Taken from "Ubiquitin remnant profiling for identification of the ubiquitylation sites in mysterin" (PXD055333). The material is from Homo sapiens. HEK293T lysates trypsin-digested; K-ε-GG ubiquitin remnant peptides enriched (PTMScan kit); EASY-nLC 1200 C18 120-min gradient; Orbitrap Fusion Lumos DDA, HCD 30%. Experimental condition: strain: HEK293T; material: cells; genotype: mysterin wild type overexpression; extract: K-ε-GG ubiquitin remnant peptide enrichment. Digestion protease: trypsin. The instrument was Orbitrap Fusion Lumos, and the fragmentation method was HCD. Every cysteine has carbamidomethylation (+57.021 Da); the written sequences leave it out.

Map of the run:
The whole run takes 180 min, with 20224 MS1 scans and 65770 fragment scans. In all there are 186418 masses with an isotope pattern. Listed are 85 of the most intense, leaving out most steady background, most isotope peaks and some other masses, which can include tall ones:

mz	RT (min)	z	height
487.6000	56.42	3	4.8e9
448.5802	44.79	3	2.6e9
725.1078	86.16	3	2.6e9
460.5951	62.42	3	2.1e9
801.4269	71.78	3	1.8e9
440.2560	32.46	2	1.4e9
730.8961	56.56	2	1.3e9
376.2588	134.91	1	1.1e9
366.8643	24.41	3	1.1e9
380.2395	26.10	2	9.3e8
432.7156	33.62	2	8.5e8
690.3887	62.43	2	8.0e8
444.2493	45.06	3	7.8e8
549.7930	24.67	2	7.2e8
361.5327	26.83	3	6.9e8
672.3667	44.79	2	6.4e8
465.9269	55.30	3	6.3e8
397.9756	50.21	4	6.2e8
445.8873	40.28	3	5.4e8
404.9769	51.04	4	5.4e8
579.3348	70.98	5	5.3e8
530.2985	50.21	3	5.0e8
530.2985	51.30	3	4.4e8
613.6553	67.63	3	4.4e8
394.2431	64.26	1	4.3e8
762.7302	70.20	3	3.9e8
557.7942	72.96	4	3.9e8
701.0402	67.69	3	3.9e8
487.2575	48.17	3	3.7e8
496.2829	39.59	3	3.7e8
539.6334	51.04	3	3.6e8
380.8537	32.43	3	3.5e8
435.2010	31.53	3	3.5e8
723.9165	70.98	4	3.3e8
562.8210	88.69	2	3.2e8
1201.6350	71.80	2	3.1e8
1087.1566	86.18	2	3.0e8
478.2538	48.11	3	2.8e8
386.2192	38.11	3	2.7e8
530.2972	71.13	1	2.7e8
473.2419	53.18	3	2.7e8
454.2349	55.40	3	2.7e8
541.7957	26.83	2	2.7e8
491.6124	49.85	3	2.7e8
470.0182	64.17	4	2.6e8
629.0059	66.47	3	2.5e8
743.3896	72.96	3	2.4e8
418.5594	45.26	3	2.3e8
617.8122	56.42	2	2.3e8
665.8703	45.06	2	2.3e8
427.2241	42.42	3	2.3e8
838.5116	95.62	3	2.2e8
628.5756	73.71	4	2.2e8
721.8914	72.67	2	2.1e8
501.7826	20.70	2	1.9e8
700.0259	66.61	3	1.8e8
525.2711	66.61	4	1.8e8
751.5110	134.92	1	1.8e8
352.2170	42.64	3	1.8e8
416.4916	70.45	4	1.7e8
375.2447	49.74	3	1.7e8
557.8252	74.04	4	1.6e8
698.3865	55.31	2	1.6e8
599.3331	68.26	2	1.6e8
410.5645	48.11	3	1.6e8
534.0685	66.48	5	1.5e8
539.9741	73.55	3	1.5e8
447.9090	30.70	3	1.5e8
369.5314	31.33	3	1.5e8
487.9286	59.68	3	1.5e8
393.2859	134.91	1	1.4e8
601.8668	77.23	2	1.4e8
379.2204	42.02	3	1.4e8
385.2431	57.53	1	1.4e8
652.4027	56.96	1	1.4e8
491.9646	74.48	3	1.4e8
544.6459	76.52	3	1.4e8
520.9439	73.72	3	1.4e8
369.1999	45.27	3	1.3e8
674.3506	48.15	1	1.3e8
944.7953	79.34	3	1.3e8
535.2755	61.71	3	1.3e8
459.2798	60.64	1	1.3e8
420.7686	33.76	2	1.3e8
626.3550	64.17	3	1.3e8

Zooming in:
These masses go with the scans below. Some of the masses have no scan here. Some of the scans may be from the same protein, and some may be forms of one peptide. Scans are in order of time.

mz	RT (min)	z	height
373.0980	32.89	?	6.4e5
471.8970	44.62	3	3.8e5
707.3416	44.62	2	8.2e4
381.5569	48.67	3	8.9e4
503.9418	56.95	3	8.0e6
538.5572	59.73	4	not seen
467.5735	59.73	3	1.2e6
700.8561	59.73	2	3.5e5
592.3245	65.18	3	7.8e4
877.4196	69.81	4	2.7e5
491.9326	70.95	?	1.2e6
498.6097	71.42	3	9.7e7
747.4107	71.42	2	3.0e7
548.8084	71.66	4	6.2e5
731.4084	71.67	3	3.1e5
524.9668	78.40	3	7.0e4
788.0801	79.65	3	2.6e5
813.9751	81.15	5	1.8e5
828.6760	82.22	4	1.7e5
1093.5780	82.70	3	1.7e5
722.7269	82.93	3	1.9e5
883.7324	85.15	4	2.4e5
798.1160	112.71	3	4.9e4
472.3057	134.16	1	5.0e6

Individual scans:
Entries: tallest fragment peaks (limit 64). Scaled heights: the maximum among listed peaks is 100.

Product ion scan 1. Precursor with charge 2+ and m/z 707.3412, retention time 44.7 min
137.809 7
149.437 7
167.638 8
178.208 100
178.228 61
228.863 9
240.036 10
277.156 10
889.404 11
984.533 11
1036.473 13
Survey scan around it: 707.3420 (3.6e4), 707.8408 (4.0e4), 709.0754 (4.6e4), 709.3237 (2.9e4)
Proposed sequence: IYTFNK(gg)DQDR - good
Source protein: UBX domain-containing protein 6 (UBXN6, Q9BZV1)
Annotated peaks: 277.156 -> b2, 889.404 -> y6, 1036.473 -> y7

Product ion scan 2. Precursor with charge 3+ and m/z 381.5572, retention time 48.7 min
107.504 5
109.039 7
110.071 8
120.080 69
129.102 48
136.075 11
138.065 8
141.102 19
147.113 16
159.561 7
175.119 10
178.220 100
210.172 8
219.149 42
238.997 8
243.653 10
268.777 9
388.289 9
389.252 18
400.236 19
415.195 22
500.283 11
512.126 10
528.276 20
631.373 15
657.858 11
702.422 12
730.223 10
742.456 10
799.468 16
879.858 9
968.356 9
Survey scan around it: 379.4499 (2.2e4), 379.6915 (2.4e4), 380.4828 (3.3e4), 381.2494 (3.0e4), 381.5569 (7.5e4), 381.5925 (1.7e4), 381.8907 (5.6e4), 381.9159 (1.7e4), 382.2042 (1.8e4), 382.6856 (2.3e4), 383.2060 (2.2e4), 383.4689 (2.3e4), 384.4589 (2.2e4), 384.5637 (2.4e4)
Proposed sequence: FVPPALEK(gg)K - firm
Source protein: NAD(P)H-hydrate epimerase (NAXE, Q8NCW5)
Annotated peaks: 120.080 -> imm F, 129.102 -> y1-H2O, 147.113 -> y1, 219.149 -> a2, 389.252 -> y2, 400.236 -> y6^2+, 500.283 -> y3-H2O, 631.373 -> y4, 702.422 -> y5, 799.468 -> y6

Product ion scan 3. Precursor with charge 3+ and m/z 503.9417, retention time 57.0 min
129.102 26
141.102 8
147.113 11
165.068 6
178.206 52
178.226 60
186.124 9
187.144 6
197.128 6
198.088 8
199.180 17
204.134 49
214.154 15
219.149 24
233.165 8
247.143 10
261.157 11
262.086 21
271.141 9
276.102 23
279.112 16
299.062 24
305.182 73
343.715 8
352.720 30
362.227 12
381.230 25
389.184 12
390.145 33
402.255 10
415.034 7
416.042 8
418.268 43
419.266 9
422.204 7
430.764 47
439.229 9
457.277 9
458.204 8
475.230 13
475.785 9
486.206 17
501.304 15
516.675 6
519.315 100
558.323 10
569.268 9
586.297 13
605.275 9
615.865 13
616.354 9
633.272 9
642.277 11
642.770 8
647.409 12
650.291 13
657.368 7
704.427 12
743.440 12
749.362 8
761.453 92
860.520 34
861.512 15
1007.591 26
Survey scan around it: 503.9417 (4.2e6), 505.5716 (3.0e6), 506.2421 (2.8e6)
Proposed sequence: GGM(ox)QIFVK(gg)TLTGK - firm
Source protein: Polyubiquitin-C (UBC, P0CG48) (or a close relative)
Annotated peaks: 129.102 -> y1-H2O, 147.113 -> y1, 186.124 -> y2-H2O, 198.088 -> b3-CH4SO, 204.134 -> y2, 219.149 -> int(FV-CO), 247.143 -> int(FV), 262.086 -> b3, 276.102 -> int(M(ox)Q), 305.182 -> y3, 381.230 -> y6^2+, 389.184 -> int(M(ox)QI), 390.145 -> b4, 418.268 -> y4, 430.764 -> y7^2+, 439.229 -> b5-CH4SO, 457.277 -> int(K(gg)TL), 486.206 -> b5-NH3, 501.304 -> y5-H2O, 519.315 -> y5, 558.323 -> int(K(gg)TLT), 586.297 -> b6-CH4SO, 615.865 -> y10-H2O^2+, 616.354 -> y10-NH3^2+, 633.272 -> b6-NH3, 650.291 -> b6, 743.440 -> y6-H2O, 749.362 -> b7, 761.453 -> y6, 860.520 -> y7, 1007.591 -> y8

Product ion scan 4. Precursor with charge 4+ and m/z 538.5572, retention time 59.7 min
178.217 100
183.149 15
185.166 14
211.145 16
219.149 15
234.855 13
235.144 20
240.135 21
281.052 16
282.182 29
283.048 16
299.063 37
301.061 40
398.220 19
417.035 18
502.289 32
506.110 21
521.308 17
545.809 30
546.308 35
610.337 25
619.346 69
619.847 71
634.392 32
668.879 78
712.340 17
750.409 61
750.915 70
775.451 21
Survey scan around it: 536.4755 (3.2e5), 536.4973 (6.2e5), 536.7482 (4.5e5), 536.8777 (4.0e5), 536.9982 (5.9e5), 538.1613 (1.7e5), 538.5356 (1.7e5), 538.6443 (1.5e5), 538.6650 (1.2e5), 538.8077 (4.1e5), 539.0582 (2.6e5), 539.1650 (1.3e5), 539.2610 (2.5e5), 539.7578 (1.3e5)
Proposed sequence: EKPLALYVFSHNHK(gg)LIK - tentative; EKPLALYVFSHNHKLIK(gg) - speculative
Too few site-determining ions to place the modification firmly.
Source protein: Aldehyde dehydrogenase family 3 member A2 (ALDH3A2, P51648)
Annotated peaks for the leading candidate: 240.135 -> b2-H2O, 282.182 -> int(PLA), 502.289 -> y7^2+, 521.308 -> b5-H2O, 545.809 -> y8^2+, 546.308 -> y8^2+ iso1, 610.337 -> y9-H2O^2+, 619.346 -> y9^2+, 619.847 -> y9^2+ iso1, 634.392 -> b6-H2O, 668.879 -> y10^2+, 750.409 -> y11^2+, 750.915 -> y11^2+ iso1

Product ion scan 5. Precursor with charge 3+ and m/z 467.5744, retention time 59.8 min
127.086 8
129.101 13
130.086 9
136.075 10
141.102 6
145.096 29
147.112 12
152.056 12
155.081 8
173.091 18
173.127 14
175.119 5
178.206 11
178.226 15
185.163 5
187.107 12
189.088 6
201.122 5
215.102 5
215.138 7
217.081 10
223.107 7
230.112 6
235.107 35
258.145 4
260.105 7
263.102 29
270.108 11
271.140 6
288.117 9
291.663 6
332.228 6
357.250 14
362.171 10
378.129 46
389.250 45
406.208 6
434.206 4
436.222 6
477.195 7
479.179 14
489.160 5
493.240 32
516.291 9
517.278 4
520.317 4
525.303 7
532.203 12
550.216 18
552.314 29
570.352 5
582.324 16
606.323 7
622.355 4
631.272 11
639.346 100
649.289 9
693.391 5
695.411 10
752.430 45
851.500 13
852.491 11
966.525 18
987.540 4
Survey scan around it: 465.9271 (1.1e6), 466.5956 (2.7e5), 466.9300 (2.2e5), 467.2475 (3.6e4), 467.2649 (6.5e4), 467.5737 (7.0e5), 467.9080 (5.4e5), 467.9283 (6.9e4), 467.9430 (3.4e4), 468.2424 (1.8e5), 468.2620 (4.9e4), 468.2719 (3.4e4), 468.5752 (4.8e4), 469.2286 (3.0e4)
Proposed sequence: ATDFDVLSYK(gg)K - firm
Source protein: Phosphatidylinositol-3-phosphatase SAC1 (SACM1L, Q9NTJ5)
Annotated peaks: 129.101 -> y1-H2O, 130.086 -> y1-NH3, 136.075 -> imm Y, 145.096 -> a2, 147.112 -> y1, 155.081 -> b2-H2O, 173.091 -> b2, 173.127 -> int(LS-CO), 187.107 -> int(DV-CO), 189.088 -> int(TD-CO), 201.122 -> int(LS), 215.102 -> int(DV), 217.081 -> int(TD), 235.107 -> int(DF-CO), 263.102 -> int(DF), 270.108 -> b3-H2O, 288.117 -> b3, 362.171 -> int(FDV), 378.129 -> int(DFD), 389.250 -> y2, 406.208 -> int(YK(gg)), 477.195 -> int(DFDV), 479.179 -> int(TDFD), 493.240 -> int(SYK(gg)), 532.203 -> b5-H2O, 550.216 -> b5, 552.314 -> y3, 606.323 -> int(LSYK(gg)), 631.272 -> b6-H2O, 639.346 -> y4, 649.289 -> b6, 752.430 -> y5, 851.500 -> y6, 966.525 -> y7

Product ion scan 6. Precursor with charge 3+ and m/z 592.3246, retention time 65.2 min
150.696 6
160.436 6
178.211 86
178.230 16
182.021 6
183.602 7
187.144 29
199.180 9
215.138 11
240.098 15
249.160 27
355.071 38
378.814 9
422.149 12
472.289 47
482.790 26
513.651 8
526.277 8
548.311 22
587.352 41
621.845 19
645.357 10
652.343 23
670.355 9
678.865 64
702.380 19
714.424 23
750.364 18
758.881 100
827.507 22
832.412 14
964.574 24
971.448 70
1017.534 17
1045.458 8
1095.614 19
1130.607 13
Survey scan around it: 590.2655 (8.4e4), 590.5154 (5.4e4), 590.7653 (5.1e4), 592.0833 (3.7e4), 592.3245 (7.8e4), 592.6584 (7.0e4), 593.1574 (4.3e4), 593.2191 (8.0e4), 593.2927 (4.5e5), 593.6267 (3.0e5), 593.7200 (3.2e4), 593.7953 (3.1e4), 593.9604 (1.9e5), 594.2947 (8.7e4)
Proposed sequence: YIAPTVLTDVDPK(gg)TK - fair; YIAPTVLTDVDPKTK(gg) - speculative
Too few site-determining ions to place the modification firmly.
Source protein: Aldehyde dehydrogenase family 3 member A2 (ALDH3A2, P51648)
Annotated peaks for the leading candidate: 249.160 -> a2, 472.289 -> y3-H2O, 587.352 -> y4, 645.357 -> b6, 702.380 -> y5, 1130.607 -> y9

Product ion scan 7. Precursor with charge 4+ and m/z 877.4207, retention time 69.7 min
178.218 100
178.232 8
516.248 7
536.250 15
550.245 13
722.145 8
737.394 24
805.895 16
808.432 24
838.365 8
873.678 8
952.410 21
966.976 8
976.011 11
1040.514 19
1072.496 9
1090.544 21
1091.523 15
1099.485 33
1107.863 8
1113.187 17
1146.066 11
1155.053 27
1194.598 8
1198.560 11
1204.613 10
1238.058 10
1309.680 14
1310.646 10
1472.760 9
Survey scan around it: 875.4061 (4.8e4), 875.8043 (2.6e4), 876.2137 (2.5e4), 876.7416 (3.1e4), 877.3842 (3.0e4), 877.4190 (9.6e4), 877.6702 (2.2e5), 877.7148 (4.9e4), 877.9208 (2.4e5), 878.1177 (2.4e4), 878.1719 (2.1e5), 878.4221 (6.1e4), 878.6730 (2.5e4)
Proposed sequence: GIDSEGHAANFVETEQIVHYN(deam)GSK(gg)ASFVQTR - tentative
Source protein: Phosphatidylinositol-3-phosphatase SAC1 (SACM1L, Q9NTJ5), if the peptide is right
Annotated peaks: 550.245 -> b11^2+, 737.394 -> y6, 808.432 -> y7, 838.365 -> b9, 952.410 -> b10, 966.976 -> y16-NH3^2+, 1090.544 -> y18^2+, 1099.485 -> b11, 1146.066 -> y19-H2O^2+, 1155.053 -> y19^2+, 1198.560 -> b12, 1204.613 -> y20^2+

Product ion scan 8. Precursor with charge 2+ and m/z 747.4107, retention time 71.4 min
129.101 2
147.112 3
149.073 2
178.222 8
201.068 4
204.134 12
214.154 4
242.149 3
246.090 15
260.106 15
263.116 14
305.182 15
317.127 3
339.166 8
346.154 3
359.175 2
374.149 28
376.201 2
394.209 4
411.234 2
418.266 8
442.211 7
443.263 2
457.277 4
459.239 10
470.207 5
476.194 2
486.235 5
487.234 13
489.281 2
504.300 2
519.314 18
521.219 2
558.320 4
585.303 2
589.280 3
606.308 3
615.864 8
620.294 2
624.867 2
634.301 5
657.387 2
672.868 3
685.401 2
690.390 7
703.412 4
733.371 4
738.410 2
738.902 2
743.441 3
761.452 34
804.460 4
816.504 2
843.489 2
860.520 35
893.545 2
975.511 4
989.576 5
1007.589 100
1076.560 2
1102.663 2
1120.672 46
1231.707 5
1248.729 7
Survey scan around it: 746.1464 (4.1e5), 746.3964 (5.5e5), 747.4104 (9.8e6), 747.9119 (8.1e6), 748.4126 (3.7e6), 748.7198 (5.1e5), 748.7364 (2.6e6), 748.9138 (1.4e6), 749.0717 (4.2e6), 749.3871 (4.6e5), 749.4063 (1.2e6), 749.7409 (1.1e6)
Compared with scan 3, the neutral mass is about 16.00 Da lighter. Recurring here: that scan's y1, y2, y3, y4, y5, y6, y7 and y8. Moved by the same mass: scan 3's b3 to 246.090, b4 to 374.149, b6 to 634.301, b7 to 733.371.
Proposed sequence: GGMQIFVK(gg)TLTGK - firm
Source protein: Polyubiquitin-C (UBC, P0CG48) (or a close relative)
Annotated peaks: 129.101 -> y1-H2O, 147.112 -> y1, 204.134 -> y2, 214.154 -> int(QI-CO), 242.149 -> int(QI), 246.090 -> b3, 260.106 -> int(MQ), 305.182 -> y3, 317.127 -> int(GMQ), 346.154 -> a4, 374.149 -> b4, 418.266 -> y4, 443.263 -> int(VK(gg)T), 457.277 -> int(K(gg)TL), 459.239 -> a5, 470.207 -> b5-NH3, 487.234 -> b5, 489.281 -> int(FVK(gg)), 504.300 -> y8^2+, 519.314 -> y5, 558.320 -> int(K(gg)TLT), 606.308 -> a6, 615.864 -> y10-H2O^2+, 624.867 -> y10^2+, 634.301 -> b6, 690.390 -> y11^2+, 733.371 -> b7, 738.410 -> prec-H2O^2+, 738.902 -> prec-NH3^2+, 743.441 -> y6-H2O, 761.452 -> y6, 843.489 -> y7-NH3, 860.520 -> y7, 975.511 -> b8, 989.576 -> y8-H2O, 1007.589 -> y8, 1076.560 -> b9, 1102.663 -> y9-H2O, 1120.672 -> y9, 1231.707 -> y10-NH3, 1248.729 -> y10

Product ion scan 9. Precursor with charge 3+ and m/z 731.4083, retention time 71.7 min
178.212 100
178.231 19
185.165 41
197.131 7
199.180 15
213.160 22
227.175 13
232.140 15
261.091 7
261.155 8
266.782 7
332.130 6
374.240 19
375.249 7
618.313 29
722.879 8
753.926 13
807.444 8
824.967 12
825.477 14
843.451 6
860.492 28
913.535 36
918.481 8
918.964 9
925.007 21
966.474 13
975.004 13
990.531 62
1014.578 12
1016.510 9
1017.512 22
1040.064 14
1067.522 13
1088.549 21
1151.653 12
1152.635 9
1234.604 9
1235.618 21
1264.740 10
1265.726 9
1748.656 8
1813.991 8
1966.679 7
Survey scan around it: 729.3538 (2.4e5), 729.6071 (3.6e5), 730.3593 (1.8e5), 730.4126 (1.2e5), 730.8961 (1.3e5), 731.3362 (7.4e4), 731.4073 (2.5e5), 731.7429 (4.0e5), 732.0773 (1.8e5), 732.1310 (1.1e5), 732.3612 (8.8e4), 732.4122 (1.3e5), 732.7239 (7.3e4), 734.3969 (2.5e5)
Proposed sequence: IVMEAAAK(gg)HLTPVTLELGGK - firm
Source protein: Aldehyde dehydrogenase family 3 member A2 (ALDH3A2, P51648)
Annotated peaks: 185.165 -> a2, 213.160 -> b2, 261.155 -> y3, 374.240 -> y4, 753.926 -> y13^2+, 824.967 -> y15^2+, 860.492 -> y16^2+, 913.535 -> y9, 925.007 -> y17^2+, 990.531 -> y18^2+, 1014.578 -> y10, 1040.064 -> y19^2+, 1264.740 -> y12

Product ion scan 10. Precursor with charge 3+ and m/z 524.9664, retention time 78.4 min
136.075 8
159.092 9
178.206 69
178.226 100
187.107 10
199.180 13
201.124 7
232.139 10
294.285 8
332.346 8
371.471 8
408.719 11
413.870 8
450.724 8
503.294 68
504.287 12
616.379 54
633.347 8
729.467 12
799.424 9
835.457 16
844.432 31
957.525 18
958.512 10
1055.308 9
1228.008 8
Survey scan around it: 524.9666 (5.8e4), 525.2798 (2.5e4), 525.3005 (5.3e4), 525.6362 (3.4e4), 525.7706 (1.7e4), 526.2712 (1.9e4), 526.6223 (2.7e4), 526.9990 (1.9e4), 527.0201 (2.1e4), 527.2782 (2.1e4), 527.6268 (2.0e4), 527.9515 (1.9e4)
Proposed sequence: SAK(gg)SWGLILGTLGR - good
Source protein: 2-(3-amino-3-carboxypropyl)histidine synthase subunit 1 (DPH1, Q9BZG8)
Annotated peaks: 159.092 -> imm W, 232.139 -> y2, 503.294 -> y5, 616.379 -> y6, 729.467 -> y7, 844.432 -> b7, 957.525 -> b8

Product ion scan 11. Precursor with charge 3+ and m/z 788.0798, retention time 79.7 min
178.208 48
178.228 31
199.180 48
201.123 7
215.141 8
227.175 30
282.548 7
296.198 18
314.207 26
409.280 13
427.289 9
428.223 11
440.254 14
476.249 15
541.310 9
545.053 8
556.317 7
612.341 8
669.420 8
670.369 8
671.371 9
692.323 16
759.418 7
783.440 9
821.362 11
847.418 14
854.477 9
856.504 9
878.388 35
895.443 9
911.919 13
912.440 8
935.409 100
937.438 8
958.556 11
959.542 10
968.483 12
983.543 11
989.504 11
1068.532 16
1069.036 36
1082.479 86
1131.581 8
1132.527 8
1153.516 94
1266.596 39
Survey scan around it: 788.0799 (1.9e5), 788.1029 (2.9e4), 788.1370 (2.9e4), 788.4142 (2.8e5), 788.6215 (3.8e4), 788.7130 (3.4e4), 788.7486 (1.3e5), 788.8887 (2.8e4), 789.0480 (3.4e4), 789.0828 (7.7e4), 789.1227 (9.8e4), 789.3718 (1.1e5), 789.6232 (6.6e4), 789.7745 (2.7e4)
Proposed sequence: ILSLLEGQK(gg)IAFGGETDEATR - firm
Source protein: Aldehyde dehydrogenase family 3 member A2 (ALDH3A2, P51648)
Annotated peaks: 199.180 -> a2, 201.123 -> int(LS), 227.175 -> b2, 296.198 -> b3-H2O, 314.207 -> b3, 409.280 -> b4-H2O, 427.289 -> b4, 428.223 -> int(GQK(gg)), 476.249 -> y4, 541.310 -> int(GQK(gg)I), 669.420 -> b6, 692.323 -> y6, 821.362 -> y7, 847.418 -> y15^2+, 878.388 -> y8, 935.409 -> y9, 968.483 -> y17^2+, 1068.532 -> y19^2+, 1069.036 -> y19^2+ iso1, 1082.479 -> y10, 1153.516 -> y11, 1266.596 -> y12

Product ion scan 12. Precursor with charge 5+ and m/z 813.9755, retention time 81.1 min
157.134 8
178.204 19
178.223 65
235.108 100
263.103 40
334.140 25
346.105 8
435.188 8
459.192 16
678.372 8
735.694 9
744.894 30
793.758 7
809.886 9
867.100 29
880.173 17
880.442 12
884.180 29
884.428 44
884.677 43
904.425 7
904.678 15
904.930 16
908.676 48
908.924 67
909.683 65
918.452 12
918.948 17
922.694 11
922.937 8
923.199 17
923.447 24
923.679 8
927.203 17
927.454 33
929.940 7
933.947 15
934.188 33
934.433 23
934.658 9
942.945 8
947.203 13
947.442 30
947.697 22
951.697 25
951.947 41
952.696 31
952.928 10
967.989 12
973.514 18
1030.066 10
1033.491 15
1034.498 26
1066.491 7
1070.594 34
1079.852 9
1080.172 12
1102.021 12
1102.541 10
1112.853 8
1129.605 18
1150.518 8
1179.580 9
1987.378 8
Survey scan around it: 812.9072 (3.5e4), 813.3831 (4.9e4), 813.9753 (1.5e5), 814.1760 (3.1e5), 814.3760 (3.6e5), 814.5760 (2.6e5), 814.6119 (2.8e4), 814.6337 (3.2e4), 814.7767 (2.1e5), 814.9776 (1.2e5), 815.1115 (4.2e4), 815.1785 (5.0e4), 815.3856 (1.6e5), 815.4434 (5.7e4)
Proposed sequence: unidentified

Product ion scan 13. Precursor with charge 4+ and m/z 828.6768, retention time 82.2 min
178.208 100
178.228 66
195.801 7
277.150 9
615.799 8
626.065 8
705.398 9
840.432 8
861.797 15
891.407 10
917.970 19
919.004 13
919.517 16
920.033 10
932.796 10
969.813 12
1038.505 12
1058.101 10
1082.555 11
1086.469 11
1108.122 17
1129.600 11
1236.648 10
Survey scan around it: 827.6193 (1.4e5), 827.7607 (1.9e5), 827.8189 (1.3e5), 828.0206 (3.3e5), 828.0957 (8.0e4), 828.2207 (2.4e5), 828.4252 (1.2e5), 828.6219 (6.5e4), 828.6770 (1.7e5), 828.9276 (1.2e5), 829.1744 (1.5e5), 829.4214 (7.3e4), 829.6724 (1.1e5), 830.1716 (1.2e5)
Proposed sequence: no peptide assigned

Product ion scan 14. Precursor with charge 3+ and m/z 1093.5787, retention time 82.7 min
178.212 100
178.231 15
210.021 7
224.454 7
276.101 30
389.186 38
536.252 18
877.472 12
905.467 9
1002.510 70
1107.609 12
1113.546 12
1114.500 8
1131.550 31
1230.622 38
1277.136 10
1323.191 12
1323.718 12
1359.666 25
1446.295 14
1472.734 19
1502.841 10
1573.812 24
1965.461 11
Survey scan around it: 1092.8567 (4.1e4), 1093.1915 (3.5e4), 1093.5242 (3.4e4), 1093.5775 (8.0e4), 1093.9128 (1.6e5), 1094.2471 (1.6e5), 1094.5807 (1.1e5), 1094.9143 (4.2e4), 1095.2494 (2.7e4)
Proposed sequence: GGM(ox)QIFVKTLTGK(gg)TITLEVEPSDTIENVK - tentative; GGM(ox)QIFVK(gg)TLTGKTITLEVEPSDTIENVK - speculative
Too few site-determining ions to place the modification firmly.
Source protein: Polyubiquitin-C (UBC, P0CG48) (or a close relative)
Annotated peaks for the leading candidate: 276.101 -> int(M(ox)Q), 389.186 -> int(M(ox)QI), 536.252 -> int(M(ox)QIF), 877.472 -> b8, 905.467 -> y8, 1002.510 -> y9, 1113.546 -> y10-H2O, 1131.550 -> y10, 1230.622 -> y11, 1359.666 -> y12, 1472.734 -> y13, 1573.812 -> y14

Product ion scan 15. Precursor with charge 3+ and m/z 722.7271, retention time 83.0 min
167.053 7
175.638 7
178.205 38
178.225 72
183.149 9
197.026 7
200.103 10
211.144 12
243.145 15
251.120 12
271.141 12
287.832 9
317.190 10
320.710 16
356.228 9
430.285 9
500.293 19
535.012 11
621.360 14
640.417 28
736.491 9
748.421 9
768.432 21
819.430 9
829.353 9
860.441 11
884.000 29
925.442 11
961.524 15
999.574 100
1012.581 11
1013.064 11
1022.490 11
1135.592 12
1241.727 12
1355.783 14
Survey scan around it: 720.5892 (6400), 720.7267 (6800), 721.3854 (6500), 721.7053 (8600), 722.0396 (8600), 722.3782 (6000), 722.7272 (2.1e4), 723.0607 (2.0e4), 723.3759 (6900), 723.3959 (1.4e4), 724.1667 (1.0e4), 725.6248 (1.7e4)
Proposed sequence: AAGAEPDSILK(gg)PELLSAIEK - good
Source protein: UBX domain-containing protein 6 (UBXN6, Q9BZV1)
Annotated peaks: 200.103 -> b3, 243.145 -> a4, 271.141 -> b4, 500.293 -> y9^2+, 621.360 -> y10^2+, 768.432 -> int(PDSILK(gg)), 884.000 -> y15^2+, 999.574 -> y9

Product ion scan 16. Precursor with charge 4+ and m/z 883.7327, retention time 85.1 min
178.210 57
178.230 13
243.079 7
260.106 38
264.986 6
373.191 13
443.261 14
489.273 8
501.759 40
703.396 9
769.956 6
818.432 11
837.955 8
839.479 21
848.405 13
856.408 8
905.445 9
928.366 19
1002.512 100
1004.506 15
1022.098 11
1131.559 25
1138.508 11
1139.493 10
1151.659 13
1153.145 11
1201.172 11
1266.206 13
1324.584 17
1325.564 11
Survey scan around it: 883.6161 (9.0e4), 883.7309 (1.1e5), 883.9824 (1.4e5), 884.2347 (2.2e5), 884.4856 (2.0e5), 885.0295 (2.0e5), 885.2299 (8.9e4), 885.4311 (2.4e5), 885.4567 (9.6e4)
Proposed sequence: LRGGMQIFVK(gg)TLTGKTITLEVEPSDTIENVK - speculative; LRGGMQIFVKTLTGK(gg)TITLEVEPSDTIENVK - speculative
Too few site-determining ions to place the modification firmly.
Source protein: Polyubiquitin-C (UBC, P0CG48) (or a close relative), if the peptide is right
Annotated peaks for the leading candidate: 260.106 -> int(MQ), 373.191 -> int(MQI), 443.261 -> int(VK(gg)T), 489.273 -> y4, 501.759 -> y9^2+, 703.396 -> y6, 818.432 -> y7, 905.445 -> y8, 1002.512 -> y9, 1131.559 -> y10, 1151.659 -> b20^2+, 1201.172 -> b21^2+

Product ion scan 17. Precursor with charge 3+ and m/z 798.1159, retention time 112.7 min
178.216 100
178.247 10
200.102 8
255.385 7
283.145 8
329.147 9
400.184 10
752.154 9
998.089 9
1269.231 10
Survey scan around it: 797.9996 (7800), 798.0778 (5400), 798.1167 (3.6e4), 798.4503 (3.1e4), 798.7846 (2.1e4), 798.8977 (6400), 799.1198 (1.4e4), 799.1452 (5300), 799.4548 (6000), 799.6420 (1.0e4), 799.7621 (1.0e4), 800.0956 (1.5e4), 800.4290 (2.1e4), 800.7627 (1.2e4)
Proposed sequence: AAGAEPDSILKPELLSAIEK(gg)LL - tentative; AAGAEPDSILK(gg)PELLSAIEKLL - speculative
Too few site-determining ions to place the modification firmly.
Source protein: UBX domain-containing protein 6 (UBXN6, Q9BZV1), if the peptide is right
Annotated peaks for the leading candidate: 200.102 -> b3, 400.184 -> b5

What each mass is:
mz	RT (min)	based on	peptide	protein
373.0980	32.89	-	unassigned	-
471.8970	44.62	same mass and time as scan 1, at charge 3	IYTFNK(gg)DQDR	UBXN6
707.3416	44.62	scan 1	IYTFNK(gg)DQDR	UBXN6
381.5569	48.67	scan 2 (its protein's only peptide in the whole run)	FVPPALEK(gg)K	NAXE (rests on one peptide)
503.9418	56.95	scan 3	GGM(ox)QIFVK(gg)TLTGK	UBC (or a close relative)
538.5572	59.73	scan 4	EKPLALYVFSHNHK(gg)LIK (site uncertain)	ALDH3A2
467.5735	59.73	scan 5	ATDFDVLSYK(gg)K	SACM1L
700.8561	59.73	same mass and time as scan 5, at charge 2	ATDFDVLSYK(gg)K	SACM1L
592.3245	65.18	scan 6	YIAPTVLTDVDPK(gg)TK (site uncertain)	ALDH3A2
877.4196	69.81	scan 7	GIDSEGHAANFVETEQIVHYN(deam)GSK(gg)ASFVQTR (uncertain)	SACM1L, if the peptide is right
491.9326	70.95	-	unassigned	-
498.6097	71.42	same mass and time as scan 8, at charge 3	GGMQIFVK(gg)TLTGK	UBC (or a close relative)
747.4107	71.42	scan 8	GGMQIFVK(gg)TLTGK	UBC (or a close relative)
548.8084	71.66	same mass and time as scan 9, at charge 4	IVMEAAAK(gg)HLTPVTLELGGK	ALDH3A2
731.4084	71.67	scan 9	IVMEAAAK(gg)HLTPVTLELGGK	ALDH3A2
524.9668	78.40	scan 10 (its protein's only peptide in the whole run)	SAK(gg)SWGLILGTLGR	DPH1 (rests on one peptide)
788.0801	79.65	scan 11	ILSLLEGQK(gg)IAFGGETDEATR	ALDH3A2
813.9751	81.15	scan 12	unassigned	-
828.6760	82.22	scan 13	unassigned	-
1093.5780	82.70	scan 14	GGM(ox)QIFVKTLTGK(gg)TITLEVEPSDTIENVK (site uncertain)	UBC (or a close relative)
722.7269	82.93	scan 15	AAGAEPDSILK(gg)PELLSAIEK	UBXN6
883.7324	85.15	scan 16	LRGGMQIFVK(gg)TLTGKTITLEVEPSDTIENVK (only a guess)	UBC (or a close relative), if the peptide is right
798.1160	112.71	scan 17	AAGAEPDSILKPELLSAIEK(gg)LL (uncertain)	UBXN6, if the peptide is right
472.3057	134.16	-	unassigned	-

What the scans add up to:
- Scans 1 and 15: 2 peptides of UBX domain-containing protein 6 (UBXN6, Q9BZV1). These scans cover residues 161-170 and 420-439 of its 441 residues. Scan 17 may belong here too.
- Scans 3, 8 and 14: 2 peptides of Polyubiquitin-C (UBC, P0CG48). These scans cover residues 75-103 of its 685 residues. Each could also come from a close relative. Scan 16 may belong here too.
- Scans 4, 6, 9 and 11: 4 peptides of Aldehyde dehydrogenase family 3 member A2 (ALDH3A2, P51648). These scans cover residues 192-211, 291-326 and 356-372 of its 485 residues.